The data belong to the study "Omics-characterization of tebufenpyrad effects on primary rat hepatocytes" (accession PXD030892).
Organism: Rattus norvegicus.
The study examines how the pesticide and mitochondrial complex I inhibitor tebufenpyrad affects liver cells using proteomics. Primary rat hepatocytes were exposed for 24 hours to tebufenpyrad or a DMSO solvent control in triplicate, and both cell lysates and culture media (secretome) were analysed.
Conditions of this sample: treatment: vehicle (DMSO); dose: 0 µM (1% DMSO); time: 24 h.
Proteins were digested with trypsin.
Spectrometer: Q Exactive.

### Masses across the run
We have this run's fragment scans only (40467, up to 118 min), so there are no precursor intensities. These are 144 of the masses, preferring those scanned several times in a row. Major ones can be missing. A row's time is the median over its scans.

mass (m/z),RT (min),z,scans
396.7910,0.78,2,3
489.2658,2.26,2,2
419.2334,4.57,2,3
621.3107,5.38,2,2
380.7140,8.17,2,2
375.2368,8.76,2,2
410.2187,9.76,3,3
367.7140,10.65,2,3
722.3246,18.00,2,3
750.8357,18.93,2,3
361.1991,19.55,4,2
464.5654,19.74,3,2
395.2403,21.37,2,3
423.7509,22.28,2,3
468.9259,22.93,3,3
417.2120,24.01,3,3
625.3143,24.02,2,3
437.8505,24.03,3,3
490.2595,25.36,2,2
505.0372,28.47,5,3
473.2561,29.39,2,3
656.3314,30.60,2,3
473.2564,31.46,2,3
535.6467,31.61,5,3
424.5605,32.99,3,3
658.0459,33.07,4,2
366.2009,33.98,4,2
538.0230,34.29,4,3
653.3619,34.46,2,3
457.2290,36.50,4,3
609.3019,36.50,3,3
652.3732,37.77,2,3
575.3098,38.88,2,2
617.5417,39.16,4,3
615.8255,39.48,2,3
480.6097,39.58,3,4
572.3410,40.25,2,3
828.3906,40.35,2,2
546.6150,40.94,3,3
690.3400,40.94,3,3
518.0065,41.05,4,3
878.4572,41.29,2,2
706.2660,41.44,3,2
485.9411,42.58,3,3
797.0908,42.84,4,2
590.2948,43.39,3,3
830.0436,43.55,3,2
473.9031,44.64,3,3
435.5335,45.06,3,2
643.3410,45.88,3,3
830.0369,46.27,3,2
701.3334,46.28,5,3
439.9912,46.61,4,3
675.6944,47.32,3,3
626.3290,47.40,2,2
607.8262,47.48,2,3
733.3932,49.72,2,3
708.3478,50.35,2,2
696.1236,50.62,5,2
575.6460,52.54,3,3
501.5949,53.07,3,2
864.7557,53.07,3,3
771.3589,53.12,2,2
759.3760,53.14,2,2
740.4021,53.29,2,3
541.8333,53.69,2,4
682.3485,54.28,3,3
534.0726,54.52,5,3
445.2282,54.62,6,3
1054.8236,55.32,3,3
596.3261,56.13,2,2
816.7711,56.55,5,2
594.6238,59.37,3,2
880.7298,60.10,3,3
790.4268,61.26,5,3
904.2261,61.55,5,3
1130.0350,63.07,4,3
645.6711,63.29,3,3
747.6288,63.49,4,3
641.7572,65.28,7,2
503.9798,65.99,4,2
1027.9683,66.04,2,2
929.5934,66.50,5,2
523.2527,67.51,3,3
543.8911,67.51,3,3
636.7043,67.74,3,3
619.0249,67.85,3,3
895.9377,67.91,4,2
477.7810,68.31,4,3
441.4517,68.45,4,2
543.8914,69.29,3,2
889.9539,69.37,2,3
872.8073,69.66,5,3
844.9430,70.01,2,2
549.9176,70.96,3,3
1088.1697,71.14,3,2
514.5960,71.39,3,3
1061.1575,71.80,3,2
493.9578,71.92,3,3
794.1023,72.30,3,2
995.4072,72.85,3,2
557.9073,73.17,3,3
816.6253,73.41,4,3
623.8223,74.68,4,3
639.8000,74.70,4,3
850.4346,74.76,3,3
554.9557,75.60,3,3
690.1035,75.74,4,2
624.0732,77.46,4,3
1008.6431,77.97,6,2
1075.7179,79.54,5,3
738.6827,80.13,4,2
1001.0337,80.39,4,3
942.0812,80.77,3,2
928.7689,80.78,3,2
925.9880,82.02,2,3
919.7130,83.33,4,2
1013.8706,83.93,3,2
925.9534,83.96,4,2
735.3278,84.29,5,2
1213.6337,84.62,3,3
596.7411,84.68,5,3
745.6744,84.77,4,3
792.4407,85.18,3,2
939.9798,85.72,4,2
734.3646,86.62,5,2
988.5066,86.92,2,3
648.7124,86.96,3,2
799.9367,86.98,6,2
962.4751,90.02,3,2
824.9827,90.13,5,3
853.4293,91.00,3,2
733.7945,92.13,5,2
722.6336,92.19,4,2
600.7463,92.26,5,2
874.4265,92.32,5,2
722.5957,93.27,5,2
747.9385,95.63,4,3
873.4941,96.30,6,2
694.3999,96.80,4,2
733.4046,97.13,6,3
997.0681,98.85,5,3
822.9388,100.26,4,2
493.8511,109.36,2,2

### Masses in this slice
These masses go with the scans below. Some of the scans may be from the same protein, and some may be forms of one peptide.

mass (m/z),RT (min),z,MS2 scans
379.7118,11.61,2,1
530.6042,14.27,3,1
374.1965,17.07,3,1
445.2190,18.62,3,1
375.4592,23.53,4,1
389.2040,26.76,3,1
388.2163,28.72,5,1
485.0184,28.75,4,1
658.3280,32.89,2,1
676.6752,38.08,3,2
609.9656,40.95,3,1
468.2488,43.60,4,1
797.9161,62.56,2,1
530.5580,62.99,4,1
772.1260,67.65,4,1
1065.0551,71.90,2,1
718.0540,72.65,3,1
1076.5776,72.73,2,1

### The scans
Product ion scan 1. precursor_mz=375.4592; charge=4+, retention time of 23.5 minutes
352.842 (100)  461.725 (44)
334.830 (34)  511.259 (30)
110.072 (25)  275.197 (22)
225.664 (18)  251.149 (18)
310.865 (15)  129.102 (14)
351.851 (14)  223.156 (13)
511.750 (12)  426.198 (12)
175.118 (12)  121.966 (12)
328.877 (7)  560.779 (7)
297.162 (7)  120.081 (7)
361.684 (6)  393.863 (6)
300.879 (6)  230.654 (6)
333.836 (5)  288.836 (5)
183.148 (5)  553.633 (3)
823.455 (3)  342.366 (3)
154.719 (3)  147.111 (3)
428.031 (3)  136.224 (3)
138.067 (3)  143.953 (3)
Peak labels: y1 = 175.118 | y4++ = 297.162 | y5++ = 361.684 | y7++ = 461.725 | y8++ = 511.259 | b2 = 251.149 | b4-H2O++ = 230.654 | a2 = 223.156 | imm. H = 110.072 | imm. F = 120.081
Best match: HLKVVAEEFRDR
Confidence: 99%
Protein: Apolipoprotein A-I (Apoa1, P04639)

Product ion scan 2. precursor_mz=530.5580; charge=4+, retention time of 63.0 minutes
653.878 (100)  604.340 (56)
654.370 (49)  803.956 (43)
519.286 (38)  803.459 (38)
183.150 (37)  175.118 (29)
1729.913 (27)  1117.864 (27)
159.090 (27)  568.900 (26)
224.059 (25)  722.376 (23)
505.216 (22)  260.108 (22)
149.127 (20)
Peak labels: y1 = 175.118 | y8++ = 519.286 | y10++ = 604.340 | y11++ = 653.878 | y14++ = 803.459 | y14++ M+1 = 803.956
Best match: MGLPISLVVAVNRNDIIHR via the M+2 peak
Confidence: 90%
Protein: Threonine synthase-like 2 (Thnsl2, Q5M7T9)

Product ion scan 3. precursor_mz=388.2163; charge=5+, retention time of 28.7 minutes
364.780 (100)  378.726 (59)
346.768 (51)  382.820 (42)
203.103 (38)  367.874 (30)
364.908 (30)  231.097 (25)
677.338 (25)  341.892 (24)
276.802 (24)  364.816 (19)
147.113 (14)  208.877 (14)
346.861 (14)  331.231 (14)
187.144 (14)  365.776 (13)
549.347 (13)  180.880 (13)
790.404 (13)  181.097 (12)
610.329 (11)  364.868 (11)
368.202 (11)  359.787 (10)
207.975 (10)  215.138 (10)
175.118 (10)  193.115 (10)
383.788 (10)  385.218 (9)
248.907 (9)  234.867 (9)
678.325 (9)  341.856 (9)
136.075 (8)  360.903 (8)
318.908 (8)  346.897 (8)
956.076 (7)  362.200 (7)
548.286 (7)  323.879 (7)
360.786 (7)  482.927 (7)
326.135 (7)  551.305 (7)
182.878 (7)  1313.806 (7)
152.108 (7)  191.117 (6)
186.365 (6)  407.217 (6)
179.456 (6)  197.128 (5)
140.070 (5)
Peak labels: y1 = 147.113 | y3 = 385.218 | y3++ = 193.115 | y4 = 548.286 | y5 = 677.338 | y6 = 790.404 | y9++ = 551.305 | y9+++ = 367.874 | b2 = 215.138 | y3-NH3 = 368.202 | b2-H2O = 197.128 | a2 = 187.144 | imm. Y = 136.075
Best match: LTEIKNHPTLIEYHTK
Confidence: 90%
Protein: Apolipoprotein A-I (Apoa1, P04639)

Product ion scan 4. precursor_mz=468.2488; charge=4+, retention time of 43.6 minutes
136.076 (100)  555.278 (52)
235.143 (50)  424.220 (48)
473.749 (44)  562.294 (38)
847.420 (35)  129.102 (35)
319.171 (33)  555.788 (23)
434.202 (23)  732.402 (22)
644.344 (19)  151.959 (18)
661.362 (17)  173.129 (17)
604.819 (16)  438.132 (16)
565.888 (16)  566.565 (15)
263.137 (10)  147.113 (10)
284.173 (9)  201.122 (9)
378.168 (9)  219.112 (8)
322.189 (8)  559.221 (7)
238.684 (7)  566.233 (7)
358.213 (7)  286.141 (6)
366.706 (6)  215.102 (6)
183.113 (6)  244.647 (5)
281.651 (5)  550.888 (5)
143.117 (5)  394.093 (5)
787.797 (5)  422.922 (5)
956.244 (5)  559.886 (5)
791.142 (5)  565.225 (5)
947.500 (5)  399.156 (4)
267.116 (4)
Peak labels: y3 = 319.171 | y4 = 434.202 | y5 = 562.294 | y5++ = 281.651 | y6 = 661.362 | y7 = 732.402 | y7++ = 366.706 | y8 = 847.420 | y8++ = 424.220 | y9++ = 473.749 | y10++ = 555.278 | y11++ = 604.819 | b6-H2O = 644.344 | int(TV-CO) = 173.129 | int(TV-H2O) = 183.113 | int(TV) = 201.122 | int(VD) = 215.102 | int(FA) = 219.112 | int(VY-CO) = 235.143 | int(VY) = 263.137 | int(VDA) = 286.141 | int(YVD) = 378.168 | imm. Y = 136.076
Best match: VKDFATVYVDAVKDSGR
Confidence: 99%
Protein: Apolipoprotein A-I (Apoa1, P04639)

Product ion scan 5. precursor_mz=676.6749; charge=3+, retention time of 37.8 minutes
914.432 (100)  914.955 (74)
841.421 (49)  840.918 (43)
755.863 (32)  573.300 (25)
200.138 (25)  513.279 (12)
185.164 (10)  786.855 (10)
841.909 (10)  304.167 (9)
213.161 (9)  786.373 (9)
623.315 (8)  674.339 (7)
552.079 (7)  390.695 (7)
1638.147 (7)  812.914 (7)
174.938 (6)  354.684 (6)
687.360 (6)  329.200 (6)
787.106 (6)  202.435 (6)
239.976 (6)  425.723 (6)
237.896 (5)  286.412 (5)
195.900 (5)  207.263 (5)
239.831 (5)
Peak labels: y9++ = 573.300 | y11++ = 674.339 | y12++ = 755.863 | y14++ = 840.918 | b2 = 200.138 | b3-H2O = 329.200 | int(RENL) = 513.279 | y14++ M+1 = 841.421
Best match: AKFGLYSDQMRENLAQR via the M+1 peak
Confidence: 90%
Protein: Apolipoprotein A-I (Apoa1, P04639)

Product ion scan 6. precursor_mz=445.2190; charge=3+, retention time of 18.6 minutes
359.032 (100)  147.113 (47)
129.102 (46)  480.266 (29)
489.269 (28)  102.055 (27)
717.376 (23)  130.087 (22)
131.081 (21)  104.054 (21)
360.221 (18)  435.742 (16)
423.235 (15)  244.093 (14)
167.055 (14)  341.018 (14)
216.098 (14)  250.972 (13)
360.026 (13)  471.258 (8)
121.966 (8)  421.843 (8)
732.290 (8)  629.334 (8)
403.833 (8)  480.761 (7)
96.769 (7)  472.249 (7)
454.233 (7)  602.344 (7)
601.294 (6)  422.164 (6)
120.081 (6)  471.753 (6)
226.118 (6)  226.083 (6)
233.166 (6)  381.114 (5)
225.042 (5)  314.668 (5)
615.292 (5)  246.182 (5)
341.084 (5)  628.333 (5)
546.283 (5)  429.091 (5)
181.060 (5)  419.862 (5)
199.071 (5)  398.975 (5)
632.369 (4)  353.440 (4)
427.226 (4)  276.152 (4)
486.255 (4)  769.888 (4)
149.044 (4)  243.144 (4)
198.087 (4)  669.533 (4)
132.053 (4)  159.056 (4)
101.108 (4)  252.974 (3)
Peak labels: y1 = 147.113 | y2 = 246.182 | y3 = 360.221 | y4 = 489.269 | y5 = 602.344 | y6 = 717.376 | y7++ = 423.235 | y8++ = 480.266 | b2 = 244.093 | b6 = 732.290 | y1-H2O = 129.102 | y1-NH3 = 130.087 | y4-H2O = 471.258 | y4-NH3 = 472.249 | y8-NH3++ = 471.753 | y10-H2O++ = 601.294 | b2-H2O = 226.083 | a2 = 216.098 | int(KDLE) = 486.255 | imm. K = 101.108 | imm. E = 102.055 | imm. M = 104.054
Best match: NEMNKDLENVK
Confidence: 99%
Protein: Apolipoprotein A-I (Apoa1, P04639)

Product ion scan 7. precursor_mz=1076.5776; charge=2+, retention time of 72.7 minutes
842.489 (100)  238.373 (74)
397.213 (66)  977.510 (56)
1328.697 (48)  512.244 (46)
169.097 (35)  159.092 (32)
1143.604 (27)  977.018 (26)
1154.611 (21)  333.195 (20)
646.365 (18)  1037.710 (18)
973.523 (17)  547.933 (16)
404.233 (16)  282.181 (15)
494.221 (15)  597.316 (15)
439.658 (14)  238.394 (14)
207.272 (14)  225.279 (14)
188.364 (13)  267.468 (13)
Peak labels: y2 = 333.195 | y3 = 404.233 | y5 = 646.365 | y7 = 842.489 | y8 = 973.523 | y10 = 1143.604 | y12 = 1328.697 | y18++ = 977.018 | int(PA) = 169.097 | int(PALD) = 397.213 | imm. W = 159.092
Best match: AKPALDDLGQGLMPVLEAWK
Confidence: 90%
Protein: Apolipoprotein A-I (Apoa1, P04639)

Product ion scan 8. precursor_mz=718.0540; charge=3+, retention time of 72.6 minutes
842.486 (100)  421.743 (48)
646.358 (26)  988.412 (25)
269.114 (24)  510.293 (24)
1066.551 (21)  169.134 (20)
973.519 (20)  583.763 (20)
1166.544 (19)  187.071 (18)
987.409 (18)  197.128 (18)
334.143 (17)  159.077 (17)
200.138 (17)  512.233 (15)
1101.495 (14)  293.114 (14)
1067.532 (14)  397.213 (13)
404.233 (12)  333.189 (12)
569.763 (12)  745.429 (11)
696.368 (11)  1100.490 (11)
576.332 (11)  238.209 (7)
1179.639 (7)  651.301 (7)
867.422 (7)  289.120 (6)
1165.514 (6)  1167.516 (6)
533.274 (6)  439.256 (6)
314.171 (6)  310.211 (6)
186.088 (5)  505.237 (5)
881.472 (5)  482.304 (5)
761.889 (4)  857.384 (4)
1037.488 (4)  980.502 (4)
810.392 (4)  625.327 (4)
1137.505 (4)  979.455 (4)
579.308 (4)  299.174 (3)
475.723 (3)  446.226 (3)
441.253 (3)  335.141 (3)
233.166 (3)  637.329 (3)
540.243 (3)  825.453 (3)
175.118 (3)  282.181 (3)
The same neutral mass as scan 7, in a different charge state and at about the same time. Shared peaks include scan 7's y2, y3, y5, y7 and y8.
Peak labels: y2 = 333.189 | y3 = 404.233 | y4 = 533.274 | y5 = 646.358 | y6 = 745.429 | y7 = 842.486 | y7++ = 421.743 | y8 = 973.519 | b2 = 200.138 | b9 = 881.472 | b11 = 1066.551 | b12 = 1179.639 | y7-NH3 = 825.453 | b6-NH3 = 579.308 | int(PAL) = 282.181 | int(LGQ) = 299.174 | int(PVL) = 310.211 | int(LEA) = 314.171 | int(PVLE) = 439.256 | int(LMPV) = 441.253 | int(PVLEA) = 510.293 | int(PALDD) = 512.233 | int(PVLEAW) = 696.368
Best match: AKPALDDLGQGLMPVLEAWK
Confidence: 99%
Protein: Apolipoprotein A-I (Apoa1, P04639)

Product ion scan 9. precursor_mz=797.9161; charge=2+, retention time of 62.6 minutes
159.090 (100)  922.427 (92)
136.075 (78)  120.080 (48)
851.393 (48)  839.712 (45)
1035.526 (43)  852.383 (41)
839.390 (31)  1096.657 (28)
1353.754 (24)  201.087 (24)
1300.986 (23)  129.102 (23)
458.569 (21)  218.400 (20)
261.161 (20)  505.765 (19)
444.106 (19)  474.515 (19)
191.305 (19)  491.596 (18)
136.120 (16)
Peak labels: y8 = 851.393 | y9 = 922.427 | y10 = 1035.526 | b2 = 261.161 | imm. F = 120.080 | imm. W = 159.090
Best match: IFWLLAGSDSQTTR
Confidence: 90%
Protein: Threonine synthase-like 2 (Thnsl2, Q5M7T9)

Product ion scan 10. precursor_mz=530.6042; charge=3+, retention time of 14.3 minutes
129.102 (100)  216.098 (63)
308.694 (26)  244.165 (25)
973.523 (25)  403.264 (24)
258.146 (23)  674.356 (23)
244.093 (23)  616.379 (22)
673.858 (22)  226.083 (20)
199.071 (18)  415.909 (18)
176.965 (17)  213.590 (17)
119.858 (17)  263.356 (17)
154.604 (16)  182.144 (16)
Relative to scan 6, this peptide measures about 256.16 Da heavier. Shared peaks include that scan's b2. Shifted by that mass: that scan's y1 to 403.264 (y3 here), y3 to 616.379 (y5 here), y6 to 973.523 (y8 here).
Peak labels: y3 = 403.264 | y5 = 616.379 | y5++ = 308.694 | y8 = 973.523 | y11++ = 673.858 | b2 = 244.093 | y1-H2O = 129.102 | y2-NH3 = 258.146 | b2-H2O = 226.083 | a2 = 216.098 | y11++ M+1 = 674.356
Best match: NEMNKDLENVKQK
Confidence: 90%
Protein: Apolipoprotein A-I (Apoa1, P04639)

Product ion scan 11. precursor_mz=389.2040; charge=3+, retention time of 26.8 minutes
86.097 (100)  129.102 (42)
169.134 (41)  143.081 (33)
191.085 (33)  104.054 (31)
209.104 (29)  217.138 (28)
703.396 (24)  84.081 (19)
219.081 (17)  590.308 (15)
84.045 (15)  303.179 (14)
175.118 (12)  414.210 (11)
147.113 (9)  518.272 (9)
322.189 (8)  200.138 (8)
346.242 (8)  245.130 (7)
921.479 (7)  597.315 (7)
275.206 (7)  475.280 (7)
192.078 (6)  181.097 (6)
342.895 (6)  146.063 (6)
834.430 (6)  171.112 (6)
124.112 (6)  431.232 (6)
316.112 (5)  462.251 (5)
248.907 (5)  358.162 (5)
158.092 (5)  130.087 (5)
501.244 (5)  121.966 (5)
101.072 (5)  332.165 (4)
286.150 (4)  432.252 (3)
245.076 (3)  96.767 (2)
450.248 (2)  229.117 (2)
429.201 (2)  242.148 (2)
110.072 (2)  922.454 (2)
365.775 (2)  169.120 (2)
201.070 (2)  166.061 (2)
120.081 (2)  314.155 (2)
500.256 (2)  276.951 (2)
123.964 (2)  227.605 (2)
Peak labels: y1 = 147.113 | y2 = 275.206 | y3 = 346.242 | y4 = 475.280 | y5 = 590.308 | y6 = 703.396 | y7 = 834.430 | y8 = 921.479 | b2 = 245.130 | b3 = 332.165 | y1-H2O = 129.102 | y1-NH3 = 130.087 | b3-H2O = 314.155 | b9-H2O++ = 501.244 | a2 = 217.138 | int(DEA) = 316.112 | int(IDE) = 358.162 | imm. E-H2O = 84.045 | imm. K-NH3 = 84.081 | imm. L/I = 86.097 | imm. M = 104.054
Best match: IMSMIDEAKK
Confidence: 99%
Protein: Apolipoprotein A-I (Apoa1, P04639)

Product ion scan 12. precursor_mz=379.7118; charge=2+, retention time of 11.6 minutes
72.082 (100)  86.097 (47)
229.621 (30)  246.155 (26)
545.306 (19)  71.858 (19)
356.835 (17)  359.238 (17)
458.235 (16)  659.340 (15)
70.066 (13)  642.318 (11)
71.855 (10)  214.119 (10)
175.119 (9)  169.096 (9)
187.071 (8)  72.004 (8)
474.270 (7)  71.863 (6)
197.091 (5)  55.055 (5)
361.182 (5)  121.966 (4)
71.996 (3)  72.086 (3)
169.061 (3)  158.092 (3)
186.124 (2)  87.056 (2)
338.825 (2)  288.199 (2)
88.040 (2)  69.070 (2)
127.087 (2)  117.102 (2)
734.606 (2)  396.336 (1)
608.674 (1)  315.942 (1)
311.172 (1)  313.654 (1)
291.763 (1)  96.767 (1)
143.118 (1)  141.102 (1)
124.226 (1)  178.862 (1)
Peak labels: y1 = 175.119 | y2 = 288.199 | y3 = 359.238 | y4 = 474.270 | y5 = 545.306 | y6 = 659.340 | b2 = 214.119 | y1-NH3 = 158.092 | y6-NH3 = 642.318 | b2-NH3 = 197.091 | a2 = 186.124 | int(AD) = 187.071 | imm. V = 72.082 | imm. L/I = 86.097 | imm. N = 87.056 | imm. D = 88.040
Best match: VNADALR
Confidence: 99%
Protein: Apolipoprotein A-I (Apoa1, P04639)

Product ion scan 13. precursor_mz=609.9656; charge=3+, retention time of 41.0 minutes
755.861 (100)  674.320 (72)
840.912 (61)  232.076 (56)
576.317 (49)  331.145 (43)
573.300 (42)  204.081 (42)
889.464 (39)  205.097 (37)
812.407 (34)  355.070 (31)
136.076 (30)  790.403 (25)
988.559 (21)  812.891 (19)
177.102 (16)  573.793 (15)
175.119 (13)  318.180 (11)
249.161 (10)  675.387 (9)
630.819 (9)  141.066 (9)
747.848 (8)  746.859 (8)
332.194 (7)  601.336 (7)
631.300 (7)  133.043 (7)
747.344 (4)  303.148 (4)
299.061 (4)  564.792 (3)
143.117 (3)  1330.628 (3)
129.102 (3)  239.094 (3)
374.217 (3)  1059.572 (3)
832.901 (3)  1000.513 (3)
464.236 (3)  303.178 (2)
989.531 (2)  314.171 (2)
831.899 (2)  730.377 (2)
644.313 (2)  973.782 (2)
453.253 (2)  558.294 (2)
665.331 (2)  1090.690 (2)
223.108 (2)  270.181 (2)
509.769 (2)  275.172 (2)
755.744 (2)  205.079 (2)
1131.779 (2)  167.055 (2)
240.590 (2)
Peak labels: y1 = 175.119 | y2 = 303.178 | y3 = 374.217 | y5 = 601.336 | y6 = 730.377 | y9++ = 573.300 | y10++ = 630.819 | y11++ = 674.320 | y12++ = 755.861 | y13++ = 812.407 | y14++ = 840.912 | b2 = 205.097 | b3 = 318.180 | y8-NH3 = 1000.513 | y9-NH3++ = 564.792 | y11-NH3 = 1330.628 | y11-H2O++ = 665.331 | y12-H2O++ = 746.859 | y12-NH3++ = 747.344 | y14-H2O++ = 831.899 | a2 = 177.102 | imm. Y = 136.076
Best match: FGLYSDQMRENLAQR
Confidence: 99%
Protein: Apolipoprotein A-I (Apoa1, P04639)

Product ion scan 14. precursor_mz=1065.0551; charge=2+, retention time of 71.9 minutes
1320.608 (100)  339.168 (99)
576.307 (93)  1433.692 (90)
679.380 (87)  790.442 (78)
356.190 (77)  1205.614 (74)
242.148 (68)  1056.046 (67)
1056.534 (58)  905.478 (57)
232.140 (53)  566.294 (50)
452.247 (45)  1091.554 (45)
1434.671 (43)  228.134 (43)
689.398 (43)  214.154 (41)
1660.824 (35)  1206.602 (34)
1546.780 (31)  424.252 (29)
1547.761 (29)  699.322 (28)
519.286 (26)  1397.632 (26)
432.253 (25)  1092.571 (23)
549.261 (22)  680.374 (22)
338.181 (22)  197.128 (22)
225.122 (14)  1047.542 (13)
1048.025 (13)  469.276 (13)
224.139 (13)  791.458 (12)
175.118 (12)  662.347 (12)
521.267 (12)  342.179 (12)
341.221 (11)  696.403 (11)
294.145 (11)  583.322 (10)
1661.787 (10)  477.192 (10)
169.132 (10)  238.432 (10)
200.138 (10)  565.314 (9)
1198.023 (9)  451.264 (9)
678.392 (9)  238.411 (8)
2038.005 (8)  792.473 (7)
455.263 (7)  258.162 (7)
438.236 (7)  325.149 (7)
Peak labels: y1 = 175.118 | y2 = 232.140 | y4 = 432.253 | y5 = 519.286 | y6 = 576.307 | y7 = 689.398 | y8 = 790.442 | y9 = 905.478 | y10 = 1091.554 | y11 = 1205.614 | y12 = 1320.608 | y13 = 1433.692 | y14 = 1546.780 | y15 = 1660.824 | b2 = 242.148 | b3 = 356.190 | b4 = 469.276 | b5 = 583.322 | b6 = 696.403 | b2-H2O = 224.139 | b2-NH3 = 225.122 | b3-H2O = 338.181 | b3-NH3 = 339.168 | b4-H2O = 451.264 | b4-NH3 = 452.247 | b5-H2O = 565.314 | b5-NH3 = 566.294 | b6-H2O = 678.392 | b6-NH3 = 679.380 | b7-NH3 = 792.473 | a2 = 214.154 | precursor-H2O++ = 1056.046 | precursor-NH3++ = 1056.534 | int(LN-CO) = 200.138 | int(LN) = 228.134 | int(LNLN) = 455.263
Best match: QLNLNLLDNWDTLGSTVGR
Confidence: 99%
Protein: Apolipoprotein A-I (Apoa1, P04639)

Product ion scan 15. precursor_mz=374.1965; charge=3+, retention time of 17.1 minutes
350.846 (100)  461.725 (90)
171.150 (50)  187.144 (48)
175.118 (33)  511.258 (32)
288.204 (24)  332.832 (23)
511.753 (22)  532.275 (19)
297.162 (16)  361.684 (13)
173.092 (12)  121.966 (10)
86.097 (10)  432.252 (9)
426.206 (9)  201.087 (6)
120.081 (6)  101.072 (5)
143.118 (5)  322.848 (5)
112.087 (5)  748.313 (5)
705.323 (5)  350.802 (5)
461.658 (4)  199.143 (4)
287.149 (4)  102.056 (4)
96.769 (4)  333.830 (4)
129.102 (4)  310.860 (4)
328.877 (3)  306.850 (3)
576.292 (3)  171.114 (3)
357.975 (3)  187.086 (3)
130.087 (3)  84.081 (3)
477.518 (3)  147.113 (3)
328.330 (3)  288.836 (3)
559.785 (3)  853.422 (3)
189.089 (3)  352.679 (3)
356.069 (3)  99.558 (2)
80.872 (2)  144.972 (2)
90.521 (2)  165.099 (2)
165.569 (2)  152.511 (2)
Compared with scan 1, the neutral mass is about 378.24 Da lighter. Recurring here: that scan's y1, y4++, y5++, y7++ and y8++.
Peak labels: y1 = 175.118 | y4++ = 297.162 | y5++ = 361.684 | y6++ = 426.206 | y7++ = 461.725 | y8++ = 511.258 | b2 = 199.143 | y4-NH3 = 576.292 | y5-H2O++ = 352.679 | a2 = 171.150 | imm. E = 102.056 | imm. R-NH3 = 112.087 | imm. F = 120.081
Best match: VVAEEFRDR
Confidence: 99%
Protein: Apolipoprotein A-I (Apoa1, P04639)

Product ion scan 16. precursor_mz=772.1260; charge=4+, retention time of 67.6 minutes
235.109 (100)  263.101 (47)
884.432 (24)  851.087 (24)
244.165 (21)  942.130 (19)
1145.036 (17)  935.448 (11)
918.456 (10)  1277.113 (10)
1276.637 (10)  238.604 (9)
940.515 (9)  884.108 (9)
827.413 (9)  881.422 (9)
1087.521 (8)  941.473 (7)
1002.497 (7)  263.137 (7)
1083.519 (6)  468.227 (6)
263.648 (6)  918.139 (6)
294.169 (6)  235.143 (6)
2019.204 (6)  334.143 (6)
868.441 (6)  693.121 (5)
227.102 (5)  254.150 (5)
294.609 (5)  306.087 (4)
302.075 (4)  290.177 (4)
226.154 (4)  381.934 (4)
Peak labels: y8 = 868.441 | y10 = 1083.519 | y18++ = 1002.497 | y20++ = 1087.521 | y21++ = 1145.036 | y23+++ = 851.087 | y24+++ = 884.108 | y26+++ = 941.473 | b2 = 263.101 | b3 = 334.143 | a2 = 235.109 | int(VY-CO) = 235.143 | int(VY) = 263.137
Best match: DFATVYVDAVKDSGRDYVSQFESSTLGK via the M+1 peak
Confidence: 90%
Protein: Apolipoprotein A-I (Apoa1, P04639)

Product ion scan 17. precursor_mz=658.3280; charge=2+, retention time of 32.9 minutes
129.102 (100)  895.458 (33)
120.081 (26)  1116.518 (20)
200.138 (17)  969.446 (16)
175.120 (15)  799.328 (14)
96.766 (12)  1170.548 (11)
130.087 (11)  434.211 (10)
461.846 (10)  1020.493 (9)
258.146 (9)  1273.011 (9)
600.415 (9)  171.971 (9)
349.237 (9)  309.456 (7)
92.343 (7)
Peak labels: y1 = 175.120 | y3 = 434.211 | y6 = 799.328 | y8 = 969.446 | y9 = 1116.518 | b2 = 200.138 | imm. F = 120.081
Best match: AKFGLYSDQMR
Confidence: 99%
Protein: Apolipoprotein A-I (Apoa1, P04639)

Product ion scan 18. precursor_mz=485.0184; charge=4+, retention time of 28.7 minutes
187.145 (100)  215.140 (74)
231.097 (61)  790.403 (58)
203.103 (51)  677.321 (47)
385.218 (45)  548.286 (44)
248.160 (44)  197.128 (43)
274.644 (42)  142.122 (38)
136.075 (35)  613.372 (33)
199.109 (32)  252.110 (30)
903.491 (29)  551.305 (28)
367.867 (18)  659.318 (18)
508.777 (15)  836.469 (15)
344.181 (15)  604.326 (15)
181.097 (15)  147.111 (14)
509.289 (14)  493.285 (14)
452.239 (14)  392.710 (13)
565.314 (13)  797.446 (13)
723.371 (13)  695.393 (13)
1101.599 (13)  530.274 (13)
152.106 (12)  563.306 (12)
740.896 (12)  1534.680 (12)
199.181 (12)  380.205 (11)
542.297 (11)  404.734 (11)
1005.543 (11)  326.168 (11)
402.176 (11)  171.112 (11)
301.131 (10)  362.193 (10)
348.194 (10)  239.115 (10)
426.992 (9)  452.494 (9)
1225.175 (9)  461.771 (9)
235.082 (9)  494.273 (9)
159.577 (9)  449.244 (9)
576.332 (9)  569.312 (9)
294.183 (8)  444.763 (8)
The same neutral mass as scan 3, at another charge and at about the same time. The peaks in common include that scan's b2, y1, y3, y4, y6, y9++ and y9+++.
Peak labels: y1 = 147.111 | y2 = 248.160 | y3 = 385.218 | y4 = 548.286 | y4++ = 274.644 | y5 = 677.321 | y6 = 790.403 | y7 = 903.491 | y9 = 1101.599 | y9++ = 551.305 | y9+++ = 367.867 | y12++ = 740.896 | y12+++ = 494.273 | y13++ = 797.446 | b2 = 215.140 | b3 = 344.181 | b7 = 836.469 | b12++ = 695.393 | y4-H2O = 530.274 | y5-H2O = 659.318 | y9-H2O++ = 542.297 | b2-H2O = 197.128 | b3-H2O = 326.168 | b9-H2O++ = 508.777 | b10-H2O++ = 565.314 | a2 = 187.145 | int(PT-CO) = 171.112 | int(PT-H2O) = 181.097 | int(PT) = 199.109 | int(TE-CO) = 203.103 | int(TE) = 231.097 | int(HT) = 239.115 | int(NH) = 252.110 | int(YH) = 301.131 | int(KNH) = 380.205 | int(YHT) = 402.176 | int(IKNH) = 493.285 | imm. Y = 136.075
Best match: LTEIKNHPTLIEYHTK
Confidence: 99%
Protein: Apolipoprotein A-I (Apoa1, P04639)

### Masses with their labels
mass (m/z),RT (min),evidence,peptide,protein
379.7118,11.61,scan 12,VNADALR,Apoa1
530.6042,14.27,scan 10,NEMNKDLENVKQK,Apoa1
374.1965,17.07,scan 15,VVAEEFRDR,Apoa1
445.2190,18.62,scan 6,NEMNKDLENVK,Apoa1
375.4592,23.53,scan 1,HLKVVAEEFRDR,Apoa1
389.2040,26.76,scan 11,IMSMIDEAKK,Apoa1
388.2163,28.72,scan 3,LTEIKNHPTLIEYHTK,Apoa1
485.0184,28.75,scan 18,LTEIKNHPTLIEYHTK,Apoa1
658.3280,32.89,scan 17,AKFGLYSDQMR,Apoa1
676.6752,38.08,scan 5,AKFGLYSDQMRENLAQR via the M+1 peak,Apoa1
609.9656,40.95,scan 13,FGLYSDQMRENLAQR,Apoa1
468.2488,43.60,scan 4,VKDFATVYVDAVKDSGR,Apoa1
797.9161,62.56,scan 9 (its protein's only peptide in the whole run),IFWLLAGSDSQTTR,Thnsl2 (rests on one peptide)
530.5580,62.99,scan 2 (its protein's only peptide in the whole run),MGLPISLVVAVNRNDIIHR via the M+2 peak,Thnsl2 (rests on one peptide)
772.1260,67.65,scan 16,DFATVYVDAVKDSGRDYVSQFESSTLGK via the M+1 peak,Apoa1
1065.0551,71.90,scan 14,QLNLNLLDNWDTLGSTVGR,Apoa1
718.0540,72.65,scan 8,AKPALDDLGQGLMPVLEAWK,Apoa1
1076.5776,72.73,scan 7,AKPALDDLGQGLMPVLEAWK,Apoa1

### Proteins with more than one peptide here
- Scans 1, 3, 4, 5, 6, 7, 8, 10, 11, 12, 13, 14, 15, 16, 17 and 18: 14 peptides of Apolipoprotein A-I (Apoa1, P04639). These scans cover residues 34-82, 107-119, 159-170, 173-212, 224-243 and 246-255 of its 259 residues.
- Scans 2 and 9: 2 peptides of Threonine synthase-like 2 (Thnsl2, Q5M7T9). These scans cover residues 275-293 and 325-338 of its 485 residues.